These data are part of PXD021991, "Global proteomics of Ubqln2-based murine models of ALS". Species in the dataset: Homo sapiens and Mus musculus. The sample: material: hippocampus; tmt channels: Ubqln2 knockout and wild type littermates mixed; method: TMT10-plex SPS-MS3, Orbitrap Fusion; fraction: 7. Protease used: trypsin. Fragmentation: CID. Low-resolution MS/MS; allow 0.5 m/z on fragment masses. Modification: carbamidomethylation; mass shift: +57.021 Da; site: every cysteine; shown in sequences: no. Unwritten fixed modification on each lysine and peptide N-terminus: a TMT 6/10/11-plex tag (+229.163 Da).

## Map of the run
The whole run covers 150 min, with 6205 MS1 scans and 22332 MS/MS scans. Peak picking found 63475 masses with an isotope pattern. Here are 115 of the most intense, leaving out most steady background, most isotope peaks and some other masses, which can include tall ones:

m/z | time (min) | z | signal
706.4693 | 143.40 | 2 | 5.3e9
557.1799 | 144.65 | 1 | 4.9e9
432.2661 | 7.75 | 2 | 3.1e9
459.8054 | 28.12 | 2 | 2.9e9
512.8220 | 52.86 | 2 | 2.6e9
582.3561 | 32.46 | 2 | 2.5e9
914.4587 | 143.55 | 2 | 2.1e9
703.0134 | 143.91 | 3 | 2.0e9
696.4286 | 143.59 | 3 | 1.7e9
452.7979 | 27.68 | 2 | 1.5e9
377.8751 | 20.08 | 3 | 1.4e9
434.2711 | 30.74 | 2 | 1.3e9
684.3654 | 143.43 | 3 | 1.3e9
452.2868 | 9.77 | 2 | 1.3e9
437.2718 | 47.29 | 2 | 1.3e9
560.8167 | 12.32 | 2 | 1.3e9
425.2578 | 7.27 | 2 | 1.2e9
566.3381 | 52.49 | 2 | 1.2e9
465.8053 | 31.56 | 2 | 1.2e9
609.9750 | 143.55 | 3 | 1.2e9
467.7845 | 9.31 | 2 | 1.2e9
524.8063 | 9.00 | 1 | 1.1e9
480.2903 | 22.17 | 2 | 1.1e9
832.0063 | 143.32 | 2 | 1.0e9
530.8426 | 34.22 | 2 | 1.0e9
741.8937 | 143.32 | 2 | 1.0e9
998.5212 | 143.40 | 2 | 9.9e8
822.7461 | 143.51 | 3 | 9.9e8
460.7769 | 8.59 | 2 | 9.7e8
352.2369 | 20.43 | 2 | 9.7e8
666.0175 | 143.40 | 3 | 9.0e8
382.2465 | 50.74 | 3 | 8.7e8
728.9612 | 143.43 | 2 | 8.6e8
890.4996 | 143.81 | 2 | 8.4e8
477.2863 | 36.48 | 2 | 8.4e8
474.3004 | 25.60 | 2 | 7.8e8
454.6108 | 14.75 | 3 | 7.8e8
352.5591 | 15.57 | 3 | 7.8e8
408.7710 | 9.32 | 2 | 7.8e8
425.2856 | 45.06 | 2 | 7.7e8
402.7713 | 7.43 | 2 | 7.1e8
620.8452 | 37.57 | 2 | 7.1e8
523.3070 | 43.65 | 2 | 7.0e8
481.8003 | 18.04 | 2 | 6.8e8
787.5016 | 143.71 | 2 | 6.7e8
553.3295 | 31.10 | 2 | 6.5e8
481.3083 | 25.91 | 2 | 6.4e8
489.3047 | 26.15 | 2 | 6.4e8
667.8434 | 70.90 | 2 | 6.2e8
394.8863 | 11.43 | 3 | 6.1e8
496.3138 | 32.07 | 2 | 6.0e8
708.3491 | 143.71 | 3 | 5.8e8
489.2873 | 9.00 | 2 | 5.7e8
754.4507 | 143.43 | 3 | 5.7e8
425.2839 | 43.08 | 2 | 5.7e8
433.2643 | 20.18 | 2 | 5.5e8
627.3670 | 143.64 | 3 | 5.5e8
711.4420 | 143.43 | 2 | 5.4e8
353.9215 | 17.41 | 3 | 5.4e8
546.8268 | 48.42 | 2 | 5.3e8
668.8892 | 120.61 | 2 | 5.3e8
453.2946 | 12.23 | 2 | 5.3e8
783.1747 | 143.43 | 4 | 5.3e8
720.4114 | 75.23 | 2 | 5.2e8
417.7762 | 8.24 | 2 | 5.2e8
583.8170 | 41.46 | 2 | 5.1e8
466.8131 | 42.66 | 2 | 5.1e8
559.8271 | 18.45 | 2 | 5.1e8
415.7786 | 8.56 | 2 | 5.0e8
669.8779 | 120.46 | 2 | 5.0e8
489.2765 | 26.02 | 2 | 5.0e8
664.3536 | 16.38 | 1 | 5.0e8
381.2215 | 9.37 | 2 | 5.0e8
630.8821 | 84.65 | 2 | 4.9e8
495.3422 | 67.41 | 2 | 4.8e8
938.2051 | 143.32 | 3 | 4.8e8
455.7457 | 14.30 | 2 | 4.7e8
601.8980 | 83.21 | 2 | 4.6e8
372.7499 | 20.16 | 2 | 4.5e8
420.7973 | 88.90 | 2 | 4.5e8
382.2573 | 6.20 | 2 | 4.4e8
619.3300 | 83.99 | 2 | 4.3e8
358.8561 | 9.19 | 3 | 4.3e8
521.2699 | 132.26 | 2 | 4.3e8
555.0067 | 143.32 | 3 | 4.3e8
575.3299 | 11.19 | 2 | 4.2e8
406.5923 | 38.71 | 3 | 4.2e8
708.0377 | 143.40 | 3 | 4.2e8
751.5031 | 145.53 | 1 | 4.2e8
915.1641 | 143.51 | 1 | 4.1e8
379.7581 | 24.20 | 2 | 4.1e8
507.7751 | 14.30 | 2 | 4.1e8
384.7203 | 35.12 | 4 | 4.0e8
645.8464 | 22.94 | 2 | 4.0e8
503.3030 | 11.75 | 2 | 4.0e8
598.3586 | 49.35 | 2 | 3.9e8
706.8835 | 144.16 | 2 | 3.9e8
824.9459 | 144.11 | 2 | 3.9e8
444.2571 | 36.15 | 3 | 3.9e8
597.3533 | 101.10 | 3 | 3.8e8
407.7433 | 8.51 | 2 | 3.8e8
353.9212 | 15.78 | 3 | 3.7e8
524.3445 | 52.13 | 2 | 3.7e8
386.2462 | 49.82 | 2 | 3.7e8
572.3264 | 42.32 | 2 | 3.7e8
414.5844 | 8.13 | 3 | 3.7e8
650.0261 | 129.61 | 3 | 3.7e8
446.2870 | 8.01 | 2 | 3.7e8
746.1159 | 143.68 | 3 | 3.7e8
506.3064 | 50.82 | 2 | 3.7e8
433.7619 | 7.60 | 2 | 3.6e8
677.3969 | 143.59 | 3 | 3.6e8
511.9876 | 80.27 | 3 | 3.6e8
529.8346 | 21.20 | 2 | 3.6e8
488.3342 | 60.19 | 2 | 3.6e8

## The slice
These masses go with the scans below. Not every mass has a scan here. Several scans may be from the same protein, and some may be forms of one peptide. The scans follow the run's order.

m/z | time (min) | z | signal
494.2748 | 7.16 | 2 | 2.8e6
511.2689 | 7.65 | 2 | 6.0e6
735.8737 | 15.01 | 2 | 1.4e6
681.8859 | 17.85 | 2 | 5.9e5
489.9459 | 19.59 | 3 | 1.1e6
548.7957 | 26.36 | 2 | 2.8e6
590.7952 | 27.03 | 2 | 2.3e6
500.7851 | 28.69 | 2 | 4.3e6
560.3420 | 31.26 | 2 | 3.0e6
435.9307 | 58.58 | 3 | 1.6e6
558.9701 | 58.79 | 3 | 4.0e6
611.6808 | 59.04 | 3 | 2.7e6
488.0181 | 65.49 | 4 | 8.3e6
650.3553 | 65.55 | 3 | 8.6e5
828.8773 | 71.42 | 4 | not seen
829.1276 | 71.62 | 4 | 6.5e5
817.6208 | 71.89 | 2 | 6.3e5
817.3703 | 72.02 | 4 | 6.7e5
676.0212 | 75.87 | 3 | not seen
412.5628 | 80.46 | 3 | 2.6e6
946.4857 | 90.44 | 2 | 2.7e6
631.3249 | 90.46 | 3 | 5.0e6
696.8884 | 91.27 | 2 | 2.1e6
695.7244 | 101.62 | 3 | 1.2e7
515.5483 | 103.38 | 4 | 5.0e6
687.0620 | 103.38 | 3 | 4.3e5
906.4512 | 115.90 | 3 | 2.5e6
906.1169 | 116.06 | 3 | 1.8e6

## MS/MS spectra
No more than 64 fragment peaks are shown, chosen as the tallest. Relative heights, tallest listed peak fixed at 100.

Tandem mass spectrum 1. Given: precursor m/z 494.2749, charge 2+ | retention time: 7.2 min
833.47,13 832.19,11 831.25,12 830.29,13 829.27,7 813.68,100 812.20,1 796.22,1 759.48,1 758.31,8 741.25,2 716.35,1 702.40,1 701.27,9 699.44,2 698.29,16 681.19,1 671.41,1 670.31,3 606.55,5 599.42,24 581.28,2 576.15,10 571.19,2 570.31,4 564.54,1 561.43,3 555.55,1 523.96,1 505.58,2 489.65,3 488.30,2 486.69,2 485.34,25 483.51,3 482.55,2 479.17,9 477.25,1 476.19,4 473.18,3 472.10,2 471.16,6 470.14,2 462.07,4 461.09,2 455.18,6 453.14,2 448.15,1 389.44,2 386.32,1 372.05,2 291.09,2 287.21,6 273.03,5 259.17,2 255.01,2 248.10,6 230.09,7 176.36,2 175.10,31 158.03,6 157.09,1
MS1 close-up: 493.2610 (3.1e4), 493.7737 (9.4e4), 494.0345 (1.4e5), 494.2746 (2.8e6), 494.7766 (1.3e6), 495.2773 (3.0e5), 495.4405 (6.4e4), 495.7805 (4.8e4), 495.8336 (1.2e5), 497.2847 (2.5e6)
Marked peaks: y1 (175.10), y6 (701.27), b1 (287.21), b3 (471.16), b4 (599.42), b5 (698.29), b6 (813.68), y1-NH3 (158.03), y2-NH3 (273.03), y3-NH3 (372.05), a5 (670.31), precursor-H2O 2+ (485.34), b3 13C (472.10), b5 13C (699.44), y6 13C (702.40)
Top hit: GPSQVDR - 0.90
Source protein: Membrane-associated phosphatidylinositol transfer protein 1 (Pitpnm1, O35954)

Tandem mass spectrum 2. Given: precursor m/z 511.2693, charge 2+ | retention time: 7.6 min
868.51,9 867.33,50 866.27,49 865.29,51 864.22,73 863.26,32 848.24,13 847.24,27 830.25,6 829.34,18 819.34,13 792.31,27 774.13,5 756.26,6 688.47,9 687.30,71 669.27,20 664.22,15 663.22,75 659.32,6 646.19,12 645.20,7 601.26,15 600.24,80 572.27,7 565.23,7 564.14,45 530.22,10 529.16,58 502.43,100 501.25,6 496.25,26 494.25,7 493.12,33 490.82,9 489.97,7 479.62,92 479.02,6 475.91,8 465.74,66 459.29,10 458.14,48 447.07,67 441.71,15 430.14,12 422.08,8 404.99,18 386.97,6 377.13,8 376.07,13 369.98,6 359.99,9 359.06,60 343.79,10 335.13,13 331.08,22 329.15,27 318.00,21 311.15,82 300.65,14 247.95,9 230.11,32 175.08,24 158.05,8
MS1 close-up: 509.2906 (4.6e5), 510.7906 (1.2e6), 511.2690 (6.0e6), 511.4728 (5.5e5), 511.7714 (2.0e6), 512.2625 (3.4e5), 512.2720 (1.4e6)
Marked peaks: y1 (175.08), y2 (335.13), y3 (422.08), y4 (493.12), y5 (564.14), y6 (663.22), b1 (359.06), b2 (458.14), b3 (529.16), b4 (600.24), b5 (687.30), b6 (847.24), y1-NH3 (158.05), y2-NH3 (318.00), y3-NH3 (404.99), y6-H2O (645.20), y6-NH3 (646.19), b5-H2O (669.27), b6-H2O (829.34), a1 (331.08), a2 (430.14), a3 (501.25), a4 (572.27), a5 (659.32), a6 (819.34), precursor-H2O 2+ (502.43), b1 13C (359.99), b2 13C (459.29), y4 13C (494.25), b3 13C (530.22), y5 13C (565.23), b4 13C (601.26), y6 13C (664.22), b5 13C (688.47), b6-H2O 13C (830.25), b6 13C (848.24)
Top hit: EVAASCR - 0.99
Source protein: Transmembrane protein 132B (Tmem132b, F7BAB2)

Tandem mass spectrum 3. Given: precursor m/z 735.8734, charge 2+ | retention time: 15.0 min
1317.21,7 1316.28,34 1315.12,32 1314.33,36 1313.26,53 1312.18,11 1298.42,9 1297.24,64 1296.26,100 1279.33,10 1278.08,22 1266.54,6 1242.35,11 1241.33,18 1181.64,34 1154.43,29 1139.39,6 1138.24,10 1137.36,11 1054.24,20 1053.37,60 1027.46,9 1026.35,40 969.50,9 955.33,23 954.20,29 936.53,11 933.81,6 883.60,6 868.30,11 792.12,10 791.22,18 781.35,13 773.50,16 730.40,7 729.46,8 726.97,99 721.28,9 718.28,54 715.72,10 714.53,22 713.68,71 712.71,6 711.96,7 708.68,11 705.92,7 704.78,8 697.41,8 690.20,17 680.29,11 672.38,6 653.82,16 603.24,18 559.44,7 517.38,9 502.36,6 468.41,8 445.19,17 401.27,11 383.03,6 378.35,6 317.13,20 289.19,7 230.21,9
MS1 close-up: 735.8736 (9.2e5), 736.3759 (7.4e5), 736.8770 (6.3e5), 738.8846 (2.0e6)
Marked peaks: y5 (680.29), y6 (781.35), y7 (868.30), y9 (1026.35), y10 (1154.43), b1 (317.13), b2 (445.19), b4 (603.24), b5 (690.20), b6 (791.22), b7 (954.20), b8 (1053.37), b9 (1181.64), y10-NH3 (1137.36), a1 (289.19), precursor-H2O 2+ (726.97), b6 13C (792.12), y9 13C (1027.46), b8 13C (1054.24)
Top hit: SQGTSTYVQDR - 0.99
Source protein: Cordon-bleu protein-like 1 (Cobll1, Q3UMF0)

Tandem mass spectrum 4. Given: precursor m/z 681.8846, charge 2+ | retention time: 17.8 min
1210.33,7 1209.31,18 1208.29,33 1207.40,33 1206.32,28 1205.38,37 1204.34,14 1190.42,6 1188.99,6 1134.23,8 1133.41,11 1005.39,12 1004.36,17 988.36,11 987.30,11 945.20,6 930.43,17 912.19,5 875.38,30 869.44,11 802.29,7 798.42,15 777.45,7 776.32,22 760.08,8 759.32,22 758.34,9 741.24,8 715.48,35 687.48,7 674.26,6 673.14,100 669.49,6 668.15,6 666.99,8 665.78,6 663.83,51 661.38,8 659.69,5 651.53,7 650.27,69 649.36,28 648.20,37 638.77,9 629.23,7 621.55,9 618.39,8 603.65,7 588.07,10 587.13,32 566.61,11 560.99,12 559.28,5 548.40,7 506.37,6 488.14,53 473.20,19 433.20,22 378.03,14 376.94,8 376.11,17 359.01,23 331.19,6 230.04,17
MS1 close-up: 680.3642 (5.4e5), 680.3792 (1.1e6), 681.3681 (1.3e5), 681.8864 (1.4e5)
Marked peaks: y1 (376.11), y2 (433.20), y3 (560.99), y4 (648.20), y5 (776.32), y6 (875.38), y7 (1004.36), b1 (359.01), b2 (488.14), b3 (587.13), b4 (715.48), b5 (802.29), b6 (930.43), b7 (987.30), y5-H2O (758.34), y5-NH3 (759.32), b6-H2O (912.19), a1 (331.19), a3 (559.28), precursor-H2O 2+ (673.14), b3 13C (588.07), y5 13C (777.45), y7 13C (1005.39)
Top hit: EEVQSQGK - 0.99
Source protein: DIS3-like exonuclease 1 (Dis3l, Q8C0S1)

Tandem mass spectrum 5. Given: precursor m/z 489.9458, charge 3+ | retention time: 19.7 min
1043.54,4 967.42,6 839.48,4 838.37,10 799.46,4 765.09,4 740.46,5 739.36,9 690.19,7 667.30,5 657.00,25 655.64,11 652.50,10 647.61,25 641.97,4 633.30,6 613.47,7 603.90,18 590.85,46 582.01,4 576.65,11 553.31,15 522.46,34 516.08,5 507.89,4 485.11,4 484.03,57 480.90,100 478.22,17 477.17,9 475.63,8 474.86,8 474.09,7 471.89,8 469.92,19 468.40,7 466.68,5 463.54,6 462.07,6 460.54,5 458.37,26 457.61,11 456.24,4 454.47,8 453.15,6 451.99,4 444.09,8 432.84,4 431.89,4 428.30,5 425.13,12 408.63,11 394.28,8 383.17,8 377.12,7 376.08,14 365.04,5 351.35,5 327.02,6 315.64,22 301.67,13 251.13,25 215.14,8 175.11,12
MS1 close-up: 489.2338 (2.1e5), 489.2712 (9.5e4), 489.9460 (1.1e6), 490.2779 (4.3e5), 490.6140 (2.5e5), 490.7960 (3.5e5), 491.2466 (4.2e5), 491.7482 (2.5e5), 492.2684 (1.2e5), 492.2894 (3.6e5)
Marked peaks: y1 (175.11), y3 (425.13), y4 (553.31), y5 (652.50), y6 (739.36), y7 (838.37), y8 (967.42), b2 2+ (251.13), b3 2+ (315.64), b5 2+ (408.63), b6 2+ (458.37), b7 (1043.54), b7 2+ (522.46), b8 2+ (590.85), b9 2+ (647.61), y6 13C (740.46), y7 13C (839.48)
Top hit: RDEVSVQHIR - 0.99
Source protein: Tetratricopeptide repeat protein 19, mitochondrial (Ttc19, Q8CC21)

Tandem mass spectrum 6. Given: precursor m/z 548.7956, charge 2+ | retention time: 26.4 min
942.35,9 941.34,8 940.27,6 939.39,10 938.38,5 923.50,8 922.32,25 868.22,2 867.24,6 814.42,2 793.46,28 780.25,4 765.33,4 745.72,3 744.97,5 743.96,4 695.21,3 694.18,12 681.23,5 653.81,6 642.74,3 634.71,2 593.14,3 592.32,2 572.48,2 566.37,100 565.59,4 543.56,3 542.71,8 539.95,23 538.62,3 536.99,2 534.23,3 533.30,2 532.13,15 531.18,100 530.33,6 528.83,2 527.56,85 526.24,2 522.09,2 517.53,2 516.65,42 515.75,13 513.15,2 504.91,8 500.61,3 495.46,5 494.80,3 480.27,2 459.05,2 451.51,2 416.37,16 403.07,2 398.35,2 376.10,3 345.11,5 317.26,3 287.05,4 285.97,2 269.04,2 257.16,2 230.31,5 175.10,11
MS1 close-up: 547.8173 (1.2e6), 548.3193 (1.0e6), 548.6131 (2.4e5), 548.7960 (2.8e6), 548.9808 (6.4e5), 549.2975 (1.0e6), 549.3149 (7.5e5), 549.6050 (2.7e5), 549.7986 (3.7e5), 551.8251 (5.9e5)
Marked peaks: y1 (175.10), y4 (566.37), y5 (681.23), y6 (780.25), b1 (317.26), b2 (416.37), b3 (531.18), b4 (694.18), b5 (793.46), b6 (922.32), y2-NH3 (287.05), b2-H2O (398.35), precursor-H2O 2+ (539.95), b3 13C (532.13), b4 13C (695.21), b6 13C (923.50)
Top hit: SVDYVER - 0.99
Source protein: Syntaxin-1B (Stx1b, P61264)

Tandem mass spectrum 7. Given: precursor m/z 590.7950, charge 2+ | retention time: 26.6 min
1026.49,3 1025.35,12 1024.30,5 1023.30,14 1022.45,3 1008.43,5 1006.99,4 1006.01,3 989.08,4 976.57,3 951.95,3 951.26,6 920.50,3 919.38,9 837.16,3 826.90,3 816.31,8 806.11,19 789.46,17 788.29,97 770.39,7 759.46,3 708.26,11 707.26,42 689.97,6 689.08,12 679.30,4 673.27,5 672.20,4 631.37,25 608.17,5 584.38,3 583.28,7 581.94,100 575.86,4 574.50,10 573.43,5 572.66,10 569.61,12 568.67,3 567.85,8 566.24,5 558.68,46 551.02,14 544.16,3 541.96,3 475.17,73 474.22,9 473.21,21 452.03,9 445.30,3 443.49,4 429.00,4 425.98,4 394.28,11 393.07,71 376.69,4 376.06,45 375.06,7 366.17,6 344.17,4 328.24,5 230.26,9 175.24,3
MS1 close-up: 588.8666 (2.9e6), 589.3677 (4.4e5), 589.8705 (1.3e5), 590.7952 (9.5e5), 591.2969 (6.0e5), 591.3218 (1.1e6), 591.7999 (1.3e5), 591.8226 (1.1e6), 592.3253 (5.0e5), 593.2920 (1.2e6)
Marked peaks: y3 (393.07), y6 (708.26), b1 (344.17), b2 (473.21), b4 (673.27), b5 (788.29), b6 (919.38), y3-H2O (375.06), y3-NH3 (376.06), b5-H2O (770.39), a2 (445.30), precursor-H2O 2+ (581.94), b5 13C (789.46), b6 13C (920.50)
Top hit: NELSDMSR - 0.95
Source protein: Huntingtin-interacting protein 1 (Hip1, Q8VD75)

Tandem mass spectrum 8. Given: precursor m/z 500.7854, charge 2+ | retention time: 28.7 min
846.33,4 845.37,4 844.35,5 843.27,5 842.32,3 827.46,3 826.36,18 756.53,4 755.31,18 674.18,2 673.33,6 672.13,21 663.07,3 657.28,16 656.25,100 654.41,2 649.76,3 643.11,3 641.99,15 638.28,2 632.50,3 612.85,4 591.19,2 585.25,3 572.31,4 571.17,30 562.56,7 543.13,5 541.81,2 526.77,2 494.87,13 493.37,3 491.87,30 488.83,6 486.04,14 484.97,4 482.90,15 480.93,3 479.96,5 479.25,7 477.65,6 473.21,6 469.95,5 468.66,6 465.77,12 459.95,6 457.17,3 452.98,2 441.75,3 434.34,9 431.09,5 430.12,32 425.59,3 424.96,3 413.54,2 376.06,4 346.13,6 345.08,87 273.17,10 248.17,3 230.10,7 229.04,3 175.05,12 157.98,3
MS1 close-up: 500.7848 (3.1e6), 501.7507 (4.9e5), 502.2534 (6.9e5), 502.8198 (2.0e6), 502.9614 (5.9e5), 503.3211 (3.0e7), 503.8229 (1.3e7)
Marked peaks: y1 (175.05), y4 (430.12), y6 (656.25), b1 (345.08), b3 (571.17), b5 (755.31), b6 (826.36), y1-NH3 (157.98), y2-NH3 (229.04), y6-H2O (638.28), a3 (543.13), precursor-H2O 2+ (491.87), y4 13C (431.09), b3 13C (572.31), y6 13C (657.28), b6 13C (827.46)
Top hit: DPEALAR - 0.55; else DPEAIAR - 0.30
Source protein: DCC-interacting protein 13-beta (Appl2, Q8K3G9) (or a close relative)

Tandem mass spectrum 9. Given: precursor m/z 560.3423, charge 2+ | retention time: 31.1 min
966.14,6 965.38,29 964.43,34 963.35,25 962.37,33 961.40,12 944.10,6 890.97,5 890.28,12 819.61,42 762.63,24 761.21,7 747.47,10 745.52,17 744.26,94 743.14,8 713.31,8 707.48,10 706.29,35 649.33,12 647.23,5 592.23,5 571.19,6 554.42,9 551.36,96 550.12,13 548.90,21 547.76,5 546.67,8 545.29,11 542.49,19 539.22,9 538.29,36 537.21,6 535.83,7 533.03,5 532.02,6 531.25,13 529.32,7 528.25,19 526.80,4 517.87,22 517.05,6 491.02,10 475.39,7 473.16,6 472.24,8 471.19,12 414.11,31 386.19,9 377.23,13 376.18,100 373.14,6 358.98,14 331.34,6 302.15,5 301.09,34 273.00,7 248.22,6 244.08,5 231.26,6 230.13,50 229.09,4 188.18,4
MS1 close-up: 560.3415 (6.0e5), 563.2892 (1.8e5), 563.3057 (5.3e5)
Marked peaks: y1 (376.18), y3 (592.23), y4 (649.33), y5 (706.29), b1 (301.09), b2 (414.11), b3 (471.19), b4 (528.25), b6 (744.26), a2 (386.19), precursor-H2O 2+ (551.36), y1 13C (377.23), b4 13C (529.32), y5 13C (707.48)
Top hit: ALGGTDK - 0.98
Source protein: Ets2 repressor factor (Erf, A0A0R4J0I0)

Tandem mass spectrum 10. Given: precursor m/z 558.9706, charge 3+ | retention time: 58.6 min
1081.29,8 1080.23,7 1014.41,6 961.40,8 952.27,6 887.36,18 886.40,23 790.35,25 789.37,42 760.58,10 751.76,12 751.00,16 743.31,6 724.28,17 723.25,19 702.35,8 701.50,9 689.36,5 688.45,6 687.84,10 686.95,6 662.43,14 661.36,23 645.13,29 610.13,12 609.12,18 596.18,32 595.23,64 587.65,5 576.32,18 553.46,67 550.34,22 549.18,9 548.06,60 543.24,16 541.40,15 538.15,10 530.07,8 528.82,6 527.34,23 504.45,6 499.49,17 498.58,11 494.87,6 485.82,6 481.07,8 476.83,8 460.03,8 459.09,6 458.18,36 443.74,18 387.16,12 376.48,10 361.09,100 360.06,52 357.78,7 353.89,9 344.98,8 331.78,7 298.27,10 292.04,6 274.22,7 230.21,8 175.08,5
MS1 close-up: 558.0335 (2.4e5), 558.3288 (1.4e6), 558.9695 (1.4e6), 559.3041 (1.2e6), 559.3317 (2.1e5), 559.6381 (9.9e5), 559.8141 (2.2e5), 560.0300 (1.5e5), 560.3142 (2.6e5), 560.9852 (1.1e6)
Marked peaks: y1 (175.08), y2 (274.22), y3 (387.16), y4 (458.18), y5 (595.23), y5 2+ (298.27), y6 (723.25), y7 (886.40), y7 2+ (443.74), y8 (1014.41), b3 (548.06), b4 (661.36), b5 (789.37), b6 (952.27), b6 2+ (476.83), b7 (1080.23), b8 2+ (609.12), b9 2+ (645.13), b10 2+ (701.50), b11 2+ (751.00), b3-H2O (530.07), y4 13C (459.09), b3 13C (549.18), y5 13C (596.18), b5 13C (790.35)
Top hit: GCTLQYQHALVR - 0.99
Source protein: Transmembrane protein 132B (Tmem132b, F7BAB2)

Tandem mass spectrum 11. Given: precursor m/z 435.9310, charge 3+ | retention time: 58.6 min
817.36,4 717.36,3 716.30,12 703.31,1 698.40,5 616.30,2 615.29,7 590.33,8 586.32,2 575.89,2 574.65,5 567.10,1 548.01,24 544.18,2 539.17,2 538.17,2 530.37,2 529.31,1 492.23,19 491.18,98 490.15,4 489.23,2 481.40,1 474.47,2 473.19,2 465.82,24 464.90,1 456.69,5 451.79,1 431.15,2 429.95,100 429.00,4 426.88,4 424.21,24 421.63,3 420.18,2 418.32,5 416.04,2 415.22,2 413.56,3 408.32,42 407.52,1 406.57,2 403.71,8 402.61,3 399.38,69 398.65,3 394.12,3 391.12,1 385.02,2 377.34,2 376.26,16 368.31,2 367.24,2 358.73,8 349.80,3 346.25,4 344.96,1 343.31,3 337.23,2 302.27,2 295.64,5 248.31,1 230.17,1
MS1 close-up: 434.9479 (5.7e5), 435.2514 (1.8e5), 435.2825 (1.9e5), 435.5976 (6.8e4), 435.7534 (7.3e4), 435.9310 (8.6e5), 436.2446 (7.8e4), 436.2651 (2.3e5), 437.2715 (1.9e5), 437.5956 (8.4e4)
Marked peaks: y1 (376.26), y2 (491.18), y3 (590.33), y3 2+ (295.64), y4 2+ (346.25), b4 (615.29), b5 (716.30), b5 2+ (358.73), b6 2+ (408.32), b7 2+ (465.82), b6-H2O 2+ (399.38), b7-H2O 2+ (456.69), precursor-H2O 3+ (429.95), y1 13C (377.34), y2 13C (492.23), b4 13C (616.30), b5 13C (717.36)
Top hit: NISATVDK - 0.99
Source protein: Exocyst complex component 6B (Exoc6b, A6H5Z3)

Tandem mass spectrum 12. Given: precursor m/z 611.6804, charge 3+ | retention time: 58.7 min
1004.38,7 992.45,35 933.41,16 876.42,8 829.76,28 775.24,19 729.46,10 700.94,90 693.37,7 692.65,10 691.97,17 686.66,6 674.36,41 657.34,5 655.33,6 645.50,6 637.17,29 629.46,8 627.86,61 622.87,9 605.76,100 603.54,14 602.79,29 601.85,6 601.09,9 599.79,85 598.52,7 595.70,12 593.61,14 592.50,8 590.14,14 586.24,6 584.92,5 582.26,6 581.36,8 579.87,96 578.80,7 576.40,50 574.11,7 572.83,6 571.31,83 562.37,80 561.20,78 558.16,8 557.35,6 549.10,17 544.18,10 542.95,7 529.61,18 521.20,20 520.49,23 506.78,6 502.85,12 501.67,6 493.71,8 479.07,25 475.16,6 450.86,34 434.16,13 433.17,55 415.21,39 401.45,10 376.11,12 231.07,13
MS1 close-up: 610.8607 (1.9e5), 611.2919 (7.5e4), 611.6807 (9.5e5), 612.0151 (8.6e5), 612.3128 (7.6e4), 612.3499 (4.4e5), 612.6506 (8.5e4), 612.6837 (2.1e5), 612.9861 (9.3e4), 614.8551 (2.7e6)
Marked peaks: y1 (376.11), y2 (433.17), y3 (561.20), y4 (674.36), y5 (775.24), y6 (876.42), y7 (933.41), y8 (1004.38), y8 2+ (502.85), y9 2+ (571.31), b6 2+ (450.86), b7 2+ (479.07), b8 2+ (529.61), b10 2+ (637.17), b11 2+ (700.94), y3-NH3 (544.18), y4-NH3 (657.34), y8-H2O 2+ (493.71), b10-H2O 2+ (627.86), b11-H2O 2+ (691.97), b5 2+ or y2-H2O (415.21), precursor-H2O 3+ (605.76), y2 13C (434.16)
Top hit: EVYAHAGTTLQGK - 0.99
Source protein: Kelch-like protein 22 (Klhl22, Q99JN2)

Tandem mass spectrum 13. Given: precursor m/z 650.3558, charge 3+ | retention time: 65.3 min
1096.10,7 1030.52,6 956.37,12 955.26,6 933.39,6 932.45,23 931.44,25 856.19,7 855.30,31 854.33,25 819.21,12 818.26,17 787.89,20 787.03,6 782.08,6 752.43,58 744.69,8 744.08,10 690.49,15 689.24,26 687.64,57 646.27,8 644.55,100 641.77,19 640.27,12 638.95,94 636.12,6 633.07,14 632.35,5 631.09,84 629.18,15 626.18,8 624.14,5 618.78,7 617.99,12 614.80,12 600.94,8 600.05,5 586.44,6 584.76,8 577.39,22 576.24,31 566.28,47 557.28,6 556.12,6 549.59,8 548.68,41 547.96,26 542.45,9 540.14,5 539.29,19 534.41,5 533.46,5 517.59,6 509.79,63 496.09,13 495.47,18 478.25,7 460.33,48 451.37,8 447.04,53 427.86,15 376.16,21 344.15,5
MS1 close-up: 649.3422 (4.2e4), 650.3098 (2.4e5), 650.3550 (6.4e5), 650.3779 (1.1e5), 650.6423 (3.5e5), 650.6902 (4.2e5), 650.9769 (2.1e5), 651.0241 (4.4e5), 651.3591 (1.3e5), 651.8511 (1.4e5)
Marked peaks: y1 (376.16), y2 (447.04), y3 (576.24), y4 (689.24), y5 (818.26), y6 (931.44), y7 (1030.52), y8 2+ (584.76), b3 (539.29), b5 (782.08), b6 2+ (460.33), b7 2+ (509.79), b8 2+ (566.28), b9 2+ (631.09), b10 2+ (687.64), b12 2+ (787.89), b4-H2O (636.12), precursor-H2O 3+ (644.55), b3 13C (540.14)
Top hit: DGHDQHVLELEAK - 0.99
Source protein: CAP-Gly domain-containing linker protein 1 (Clip1, Q922J3)

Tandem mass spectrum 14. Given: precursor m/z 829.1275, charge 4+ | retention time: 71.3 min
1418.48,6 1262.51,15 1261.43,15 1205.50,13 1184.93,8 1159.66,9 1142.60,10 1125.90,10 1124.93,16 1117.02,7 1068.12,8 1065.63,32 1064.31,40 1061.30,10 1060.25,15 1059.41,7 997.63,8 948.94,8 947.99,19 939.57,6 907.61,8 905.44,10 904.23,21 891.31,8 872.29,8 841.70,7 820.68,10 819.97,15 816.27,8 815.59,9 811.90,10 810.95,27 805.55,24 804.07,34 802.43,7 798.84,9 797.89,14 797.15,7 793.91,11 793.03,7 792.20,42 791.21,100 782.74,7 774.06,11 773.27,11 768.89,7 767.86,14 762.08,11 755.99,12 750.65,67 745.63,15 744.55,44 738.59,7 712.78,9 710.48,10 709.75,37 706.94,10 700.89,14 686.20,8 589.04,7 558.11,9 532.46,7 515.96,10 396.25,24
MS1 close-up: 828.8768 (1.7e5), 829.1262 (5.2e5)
Marked peaks: y7 (791.21), y7 2+ (396.25), y8 (904.23), y9 (1064.31), y9 2+ (532.46), y10 2+ (589.04), y14 2+ (805.55), y16 2+ (891.31), y17 2+ (947.99), y18 2+ (997.63), y21 2+ (1184.93), b3 (558.11), b4 (686.20), b11 (1418.48), b11 2+ (709.75), b19 2+ (1124.93), b21 2+ (1261.43), y7-H2O (773.27), b18-H2O 2+ (1059.41), a6 (802.43), y7 13C (792.20)
Top hit: EAQQGSNSCQVNNGGCSQLCLPTSETTR isolated at M+1 - 0.90
Source protein: Low-density lipoprotein receptor-related protein 1B (Lrp1b, Q9JI18)

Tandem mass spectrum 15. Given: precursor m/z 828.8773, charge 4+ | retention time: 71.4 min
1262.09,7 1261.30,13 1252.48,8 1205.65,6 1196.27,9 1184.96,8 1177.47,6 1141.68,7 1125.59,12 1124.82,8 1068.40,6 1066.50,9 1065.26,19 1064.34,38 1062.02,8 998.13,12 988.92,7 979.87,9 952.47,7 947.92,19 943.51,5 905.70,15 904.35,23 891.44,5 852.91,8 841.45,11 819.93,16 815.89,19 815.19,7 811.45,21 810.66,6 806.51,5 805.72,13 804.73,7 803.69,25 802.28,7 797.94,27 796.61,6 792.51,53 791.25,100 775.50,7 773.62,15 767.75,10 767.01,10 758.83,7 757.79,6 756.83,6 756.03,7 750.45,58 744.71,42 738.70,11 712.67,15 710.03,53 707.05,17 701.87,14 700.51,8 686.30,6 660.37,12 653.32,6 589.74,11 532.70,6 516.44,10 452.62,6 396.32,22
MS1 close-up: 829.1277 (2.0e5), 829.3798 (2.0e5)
Marked peaks: y7 (791.25), y7 2+ (396.32), y8 (904.35), y8 2+ (452.62), y9 (1064.34), y9 2+ (532.70), y10 (1177.47), y11 2+ (653.32), y14 2+ (805.72), y17 2+ (947.92), y20 2+ (1141.68), y21 2+ (1184.96), b4 (686.30), b10 2+ (660.37), b11 2+ (710.03), b18 2+ (1068.40), b19 2+ (1124.82), b21 2+ (1261.30), b21-H2O 2+ (1252.48), a6 (802.28), y9 13C (1065.26)
Top hit: EAQQGSNSCQVNNGGCSQLCLPTSETTR - 0.90
Source protein: Low-density lipoprotein receptor-related protein 1B (Lrp1b, Q9JI18)

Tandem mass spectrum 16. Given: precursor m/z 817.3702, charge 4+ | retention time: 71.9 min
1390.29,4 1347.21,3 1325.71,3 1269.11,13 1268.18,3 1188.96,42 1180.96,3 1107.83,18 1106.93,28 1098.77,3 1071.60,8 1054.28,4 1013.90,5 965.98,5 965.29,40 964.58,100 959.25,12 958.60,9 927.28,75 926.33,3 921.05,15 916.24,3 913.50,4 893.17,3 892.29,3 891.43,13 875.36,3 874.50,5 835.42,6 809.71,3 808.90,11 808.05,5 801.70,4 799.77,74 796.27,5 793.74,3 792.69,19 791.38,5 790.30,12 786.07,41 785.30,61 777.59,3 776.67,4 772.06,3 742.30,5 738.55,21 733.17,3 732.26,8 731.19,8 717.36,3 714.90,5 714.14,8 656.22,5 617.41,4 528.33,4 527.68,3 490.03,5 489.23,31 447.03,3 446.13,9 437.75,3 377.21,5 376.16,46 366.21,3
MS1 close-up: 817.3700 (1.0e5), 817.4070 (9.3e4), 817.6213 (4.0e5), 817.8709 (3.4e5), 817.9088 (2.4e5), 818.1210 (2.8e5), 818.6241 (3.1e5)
Marked peaks: y1 (376.16), y2 (489.23), y3 (617.41), y4 (731.19), y4 2+ (366.21), y5 (891.43), y5 2+ (446.13), y6 2+ (527.68), y12 2+ (835.42), y14 2+ (921.05), b9 2+ (656.22), b11 2+ (742.30), b12 2+ (799.77), b16 2+ (1013.90), b17 2+ (1071.60), b18 2+ (1106.93), b19 2+ (1188.96), b21 2+ (1325.71), b10 2+ or y4-NH3 (714.14), b12-H2O 2+ or b5-NH3 (790.30), y1 13C (377.21)
Top hit: TPIEHTCENN[Deamidated]GNPCGDDAYCNQIK - 0.85
Source protein: Low-density lipoprotein receptor-related protein 1B (Lrp1b, Q9JI18)

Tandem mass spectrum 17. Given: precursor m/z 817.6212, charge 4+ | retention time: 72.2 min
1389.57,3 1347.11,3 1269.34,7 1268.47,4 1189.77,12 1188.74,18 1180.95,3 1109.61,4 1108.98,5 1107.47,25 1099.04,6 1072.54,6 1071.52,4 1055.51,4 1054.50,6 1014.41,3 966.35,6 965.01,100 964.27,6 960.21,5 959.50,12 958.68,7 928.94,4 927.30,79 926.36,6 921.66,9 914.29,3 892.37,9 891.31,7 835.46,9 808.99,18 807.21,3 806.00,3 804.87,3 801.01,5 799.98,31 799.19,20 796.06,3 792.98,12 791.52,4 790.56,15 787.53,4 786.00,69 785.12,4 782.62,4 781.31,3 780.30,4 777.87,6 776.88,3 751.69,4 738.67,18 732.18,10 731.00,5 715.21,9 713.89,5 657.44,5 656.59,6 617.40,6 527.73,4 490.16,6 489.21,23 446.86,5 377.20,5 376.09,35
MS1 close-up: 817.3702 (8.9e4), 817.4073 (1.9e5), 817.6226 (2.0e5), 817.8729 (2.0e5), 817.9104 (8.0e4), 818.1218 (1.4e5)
Marked peaks: y1 (376.09), y2 (489.21), y3 (617.40), y5 (891.31), y6 (1054.50), y12 2+ (835.46), y13 2+ (892.37), b5 (807.21), b10 2+ (713.89), b12 2+ (799.19), b17 2+ (1071.52), b19 2+ (1188.74), b20 2+ (1268.47), b22 2+ (1389.57), y1 13C (377.20), y2 13C (490.16), y6 13C (1055.51)
Top hit: TPIEHTCENN[Deamidated]GNPCGDDAYCNQIK isolated at M+1 - 0.70; else TPIEHTCEN[Deamidated]NGNPCGDDAYCNQIK isolated at M+1 - 0.20
Source protein: Low-density lipoprotein receptor-related protein 1B (Lrp1b, Q9JI18)

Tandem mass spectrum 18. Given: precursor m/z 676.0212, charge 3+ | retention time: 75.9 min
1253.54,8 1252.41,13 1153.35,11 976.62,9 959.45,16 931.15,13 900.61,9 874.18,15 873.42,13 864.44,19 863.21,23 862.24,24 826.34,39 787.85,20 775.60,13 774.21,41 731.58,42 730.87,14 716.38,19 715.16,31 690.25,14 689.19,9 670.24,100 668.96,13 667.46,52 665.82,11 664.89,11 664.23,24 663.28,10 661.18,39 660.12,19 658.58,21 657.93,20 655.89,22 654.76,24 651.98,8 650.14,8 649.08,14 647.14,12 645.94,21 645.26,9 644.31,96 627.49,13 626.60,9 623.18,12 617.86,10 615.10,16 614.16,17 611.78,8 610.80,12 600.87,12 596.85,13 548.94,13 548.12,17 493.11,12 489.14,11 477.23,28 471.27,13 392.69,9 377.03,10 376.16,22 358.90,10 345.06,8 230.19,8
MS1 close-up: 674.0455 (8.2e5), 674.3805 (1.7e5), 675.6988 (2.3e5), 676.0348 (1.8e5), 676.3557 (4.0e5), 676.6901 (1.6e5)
Marked peaks: y1 (376.16), y2 (477.23), y3 (614.16), y4 (774.21), y5 (873.42), b3 (489.14), b5 (715.16), b6 (862.24), b8 (1153.35), b9 (1252.41), b9 2+ (626.60), b12 2+ (826.34), b9-H2O 2+ (617.86), precursor-H2O 3+ (670.24), b9 13C (1253.54)
Top hit: ASTPEFYQVCHTK - 0.99
Source protein: Actin-related protein 3 (Actr3, Q99JY9)

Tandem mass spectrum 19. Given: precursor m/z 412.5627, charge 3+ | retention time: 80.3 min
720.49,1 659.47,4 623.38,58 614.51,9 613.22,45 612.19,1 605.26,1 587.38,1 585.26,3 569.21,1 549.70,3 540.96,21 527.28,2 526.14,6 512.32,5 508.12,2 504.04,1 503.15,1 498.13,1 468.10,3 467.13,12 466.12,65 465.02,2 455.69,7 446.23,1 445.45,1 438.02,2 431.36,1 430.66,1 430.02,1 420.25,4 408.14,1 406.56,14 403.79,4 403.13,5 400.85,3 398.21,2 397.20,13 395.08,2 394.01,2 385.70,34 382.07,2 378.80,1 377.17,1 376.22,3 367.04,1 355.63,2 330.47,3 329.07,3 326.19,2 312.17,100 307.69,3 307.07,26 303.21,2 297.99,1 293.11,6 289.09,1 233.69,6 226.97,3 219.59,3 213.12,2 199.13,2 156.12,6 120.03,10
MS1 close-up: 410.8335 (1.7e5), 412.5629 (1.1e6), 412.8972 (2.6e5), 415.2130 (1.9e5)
Marked peaks: y1 (156.12), y2 (213.12), y4 (397.20), y5 (526.14), y6 (623.38), y6 2+ (312.17), y7 2+ (385.70), b1 (329.07), b2 (466.12), b3 (613.22), b3 2+ (307.07), b4 2+ (355.63), b5 2+ (420.25), b6 2+ (455.69), b7 2+ (512.32), b8 2+ (540.96), a3 (585.26), precursor-H2O 3+ (406.56), Imm-F (120.03), y4 13C (398.21), b2 13C (467.13), y5 13C (527.28)
Top hit: VHFPEALGH - 0.99
Source protein: Membrane-associated phosphatidylinositol transfer protein 1 (Pitpnm1, O35954)

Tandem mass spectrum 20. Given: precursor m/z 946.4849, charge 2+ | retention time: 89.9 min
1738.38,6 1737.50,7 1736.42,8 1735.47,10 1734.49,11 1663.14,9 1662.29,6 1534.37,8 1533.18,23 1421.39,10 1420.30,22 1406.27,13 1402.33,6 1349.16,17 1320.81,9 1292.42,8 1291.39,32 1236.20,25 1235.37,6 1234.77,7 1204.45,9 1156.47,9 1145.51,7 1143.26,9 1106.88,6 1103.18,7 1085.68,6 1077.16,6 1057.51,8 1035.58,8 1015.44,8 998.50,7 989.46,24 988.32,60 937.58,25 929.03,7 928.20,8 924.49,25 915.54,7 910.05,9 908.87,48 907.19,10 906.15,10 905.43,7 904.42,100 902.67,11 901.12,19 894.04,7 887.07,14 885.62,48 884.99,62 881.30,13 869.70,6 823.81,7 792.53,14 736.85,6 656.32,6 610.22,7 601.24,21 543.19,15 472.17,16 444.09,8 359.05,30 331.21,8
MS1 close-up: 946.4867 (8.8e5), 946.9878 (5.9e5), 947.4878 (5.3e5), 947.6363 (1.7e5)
Marked peaks: y5 (543.19), y6 (656.32), y9 (988.32), y10 (1103.18), y11 (1204.45), y12 (1291.39), y13 (1420.30), b1 (359.05), b2 (472.17), b3 (601.24), b6 (904.42), b9 (1236.20), b11 (1406.27), y13-H2O (1402.33), a1 (331.21), a2 or y8 2+ (444.09), precursor-H2O 2+ (937.58), b6 13C (905.43), y9 13C (989.46), y12 13C (1292.42), y13 13C (1421.39)
Top hit: EIESTDTACIGPTLR - 0.99
Source protein: Exocyst complex component 6B (Exoc6b, A6H5Z3)

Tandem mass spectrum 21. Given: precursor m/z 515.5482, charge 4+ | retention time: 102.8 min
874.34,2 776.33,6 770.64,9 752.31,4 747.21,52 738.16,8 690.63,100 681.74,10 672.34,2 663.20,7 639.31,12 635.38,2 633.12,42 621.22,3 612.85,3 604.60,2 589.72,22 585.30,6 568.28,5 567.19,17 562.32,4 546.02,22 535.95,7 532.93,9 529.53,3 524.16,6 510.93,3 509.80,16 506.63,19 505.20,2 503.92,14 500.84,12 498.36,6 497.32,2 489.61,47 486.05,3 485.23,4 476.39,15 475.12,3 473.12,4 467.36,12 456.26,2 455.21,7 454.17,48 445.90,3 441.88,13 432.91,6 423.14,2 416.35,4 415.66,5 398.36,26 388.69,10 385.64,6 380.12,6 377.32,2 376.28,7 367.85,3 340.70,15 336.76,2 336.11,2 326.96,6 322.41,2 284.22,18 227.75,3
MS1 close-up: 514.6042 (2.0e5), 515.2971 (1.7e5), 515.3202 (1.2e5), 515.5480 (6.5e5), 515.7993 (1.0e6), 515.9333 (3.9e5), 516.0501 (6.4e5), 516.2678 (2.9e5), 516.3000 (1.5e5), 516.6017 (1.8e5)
Marked peaks: y1 (376.28), y2 (473.12), y6 2+ (489.61), y7 2+ (546.02), y8 2+ (589.72), y9 2+ (633.12), y10 2+ (690.63), y11 2+ (747.21), b2 (454.17), b3 (567.19), b3 2+ (284.22), b4 2+ (340.70), b5 2+ (398.36), b6 2+ (441.88), b7 2+ (485.23), b7-H2O 2+ (476.39), b8-H2O 2+ (532.93), y1 13C (377.32), b3 13C (568.28)
Top hit: SHILDSSIFSNRPK - 0.99
Source protein: Transmembrane protein 132B (Tmem132b, F7BAB2)

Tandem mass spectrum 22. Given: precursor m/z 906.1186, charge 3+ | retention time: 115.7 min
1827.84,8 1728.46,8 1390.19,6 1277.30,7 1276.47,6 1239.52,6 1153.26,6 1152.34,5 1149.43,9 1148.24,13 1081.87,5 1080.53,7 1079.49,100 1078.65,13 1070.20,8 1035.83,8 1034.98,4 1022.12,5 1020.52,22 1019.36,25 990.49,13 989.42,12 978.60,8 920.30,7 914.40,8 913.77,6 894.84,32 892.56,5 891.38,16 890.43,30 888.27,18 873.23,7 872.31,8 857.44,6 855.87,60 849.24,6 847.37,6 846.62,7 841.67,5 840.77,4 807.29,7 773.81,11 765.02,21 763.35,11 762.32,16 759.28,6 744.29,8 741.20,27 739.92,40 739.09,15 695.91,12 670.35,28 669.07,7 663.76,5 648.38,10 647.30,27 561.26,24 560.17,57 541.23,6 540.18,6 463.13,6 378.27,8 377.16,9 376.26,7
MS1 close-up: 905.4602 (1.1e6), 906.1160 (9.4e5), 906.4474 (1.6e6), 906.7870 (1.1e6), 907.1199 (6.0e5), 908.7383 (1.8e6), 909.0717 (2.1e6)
Marked peaks: y1 (376.26), y2 (463.13), y3 (560.17), y4 (647.30), y5 (762.32), y6 (890.43), y7 (989.42), y8 (1152.34), y9 (1239.52), y10 2+ (663.76), y13 2+ (849.24), b5 (807.29), b6 (920.30), b7 (1019.36), b8 (1148.24), b9 (1276.47), b10 2+ (695.91), b11 2+ (739.09), b14 2+ (913.77), b16 2+ (1035.83), b17 2+ (1079.49), y5-H2O (744.29), y6-H2O (872.31), b12-H2O 2+ (773.81), b13-H2O 2+ or b13-NH3 2+ (855.87), y3 13C (561.26), y4 13C (648.38), y6 13C (891.38), b8 13C (1149.43)
Top hit: EFGEDLVEQNSSYVQDSPSK - 0.99
Source protein: mRNA cap guanine-N(7) methyltransferase (Rnmt, Q9D0L8)

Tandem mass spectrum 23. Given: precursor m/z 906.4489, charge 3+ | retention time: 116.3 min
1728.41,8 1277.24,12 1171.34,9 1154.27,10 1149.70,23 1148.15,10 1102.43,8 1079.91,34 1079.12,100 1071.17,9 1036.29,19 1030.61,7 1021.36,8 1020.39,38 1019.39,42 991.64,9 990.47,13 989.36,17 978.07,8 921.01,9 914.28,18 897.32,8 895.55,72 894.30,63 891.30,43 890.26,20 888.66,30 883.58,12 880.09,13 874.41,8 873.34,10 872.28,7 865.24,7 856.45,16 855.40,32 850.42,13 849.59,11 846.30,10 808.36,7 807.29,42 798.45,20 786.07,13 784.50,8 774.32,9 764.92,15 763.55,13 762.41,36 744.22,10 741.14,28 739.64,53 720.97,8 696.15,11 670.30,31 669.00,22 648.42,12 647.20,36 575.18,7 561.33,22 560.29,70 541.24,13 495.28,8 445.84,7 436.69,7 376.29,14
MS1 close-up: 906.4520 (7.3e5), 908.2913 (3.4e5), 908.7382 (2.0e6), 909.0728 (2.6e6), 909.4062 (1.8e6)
Marked peaks: y1 (376.29), y3 (560.29), y4 (647.20), y5 (762.41), y6 (890.26), y6 2+ (445.84), y7 (989.36), y7 2+ (495.28), y11 2+ (720.97), y13 2+ (849.59), b5 (807.29), b7 (1019.39), b10 2+ (696.15), b11 2+ (739.64), b14 2+ (914.28), b15 2+ (978.07), b17 2+ (1079.12), y5-H2O (744.22), y6-H2O (872.28), y6-NH3 (873.34), y6-H2O 2+ (436.69), b13-H2O 2+ (855.40), y3 13C (561.33), y5 13C (763.55), b5 13C (808.36), y7 13C (990.47)
Top hit: EFGEDLVEQNSSYVQDSPSK isolated at M+1 - 0.45; else EFGEDLVEQ[Deamidated]NSSYVQDSPSK - 0.10; else EFGEDLVEQN[Deamidated]SSYVQDSPSK - 0.05
Source protein: mRNA cap guanine-N(7) methyltransferase (Rnmt, Q9D0L8), if the peptide is right

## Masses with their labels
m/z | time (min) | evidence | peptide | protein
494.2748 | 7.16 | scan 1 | GPSQVDR | Pitpnm1
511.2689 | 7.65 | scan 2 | EVAASCR | Tmem132b
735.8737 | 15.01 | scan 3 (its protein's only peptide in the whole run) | SQGTSTYVQDR | Cobll1 (rests on one peptide)
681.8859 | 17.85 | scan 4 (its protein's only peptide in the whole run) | EEVQSQGK | Dis3l (rests on one peptide)
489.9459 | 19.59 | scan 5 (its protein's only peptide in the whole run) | RDEVSVQHIR | Ttc19 (rests on one peptide)
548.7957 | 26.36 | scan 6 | SVDYVER | Stx1b
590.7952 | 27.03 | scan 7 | NELSDMSR | Hip1
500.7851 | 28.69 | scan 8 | DPEALAR (I or L uncertain) | Appl2 (or a close relative)
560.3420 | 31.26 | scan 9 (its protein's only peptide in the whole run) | ALGGTDK | Erf (rests on one peptide)
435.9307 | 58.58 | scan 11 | NISATVDK | Exoc6b
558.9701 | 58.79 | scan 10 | GCTLQYQHALVR | Tmem132b
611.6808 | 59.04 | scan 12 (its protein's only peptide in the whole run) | EVYAHAGTTLQGK | Klhl22 (rests on one peptide)
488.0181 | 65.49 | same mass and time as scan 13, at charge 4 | DGHDQHVLELEAK | Clip1
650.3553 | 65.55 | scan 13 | DGHDQHVLELEAK | Clip1
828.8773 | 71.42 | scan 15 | EAQQGSNSCQVNNGGCSQLCLPTSETTR | Lrp1b
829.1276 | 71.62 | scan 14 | EAQQGSNSCQVNNGGCSQLCLPTSETTR isolated at M+1 | Lrp1b
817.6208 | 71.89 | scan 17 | TPIEHTCENN[Deamidated]GNPCGDDAYCNQIK isolated at M+1 (uncertain) | Lrp1b
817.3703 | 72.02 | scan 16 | TPIEHTCENN[Deamidated]GNPCGDDAYCNQIK | Lrp1b
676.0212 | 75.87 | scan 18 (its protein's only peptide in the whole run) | ASTPEFYQVCHTK | Actr3 (rests on one peptide)
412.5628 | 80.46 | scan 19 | VHFPEALGH | Pitpnm1
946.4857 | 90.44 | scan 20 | EIESTDTACIGPTLR | Exoc6b
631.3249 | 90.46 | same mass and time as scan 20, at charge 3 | EIESTDTACIGPTLR | Exoc6b
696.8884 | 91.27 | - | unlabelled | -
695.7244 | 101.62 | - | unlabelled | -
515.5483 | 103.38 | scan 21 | SHILDSSIFSNRPK | Tmem132b
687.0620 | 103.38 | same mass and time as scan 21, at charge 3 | SHILDSSIFSNRPK | Tmem132b
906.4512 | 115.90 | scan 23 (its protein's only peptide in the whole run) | EFGEDLVEQNSSYVQDSPSK isolated at M+1 (only a guess) | Rnmt, if the peptide is right (rests on one peptide)
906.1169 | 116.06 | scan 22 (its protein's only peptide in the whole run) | EFGEDLVEQNSSYVQDSPSK | Rnmt (rests on one peptide)

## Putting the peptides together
- Scans 1 and 19: 2 peptides of Membrane-associated phosphatidylinositol transfer protein 1 (Pitpnm1, O35954). These scans cover residues 466-474 and 1211-1217 of its 1243 residues.
- Scans 2, 10 and 21: 3 peptides of Transmembrane protein 132B (Tmem132b, F7BAB2). These scans cover residues 125-138, 172-178 and 563-574 of its 1078 residues.
- Scans 11 and 20: 2 peptides of Exocyst complex component 6B (Exoc6b, A6H5Z3). These scans cover residues 23-37 and 125-132 of its 810 residues.
- Scans 14, 15, 16 and 17: 2 peptides of Low-density lipoprotein receptor-related protein 1B (Lrp1b, Q9JI18). These scans cover residues 1830-1857 and 3799-3822 of its 4599 residues.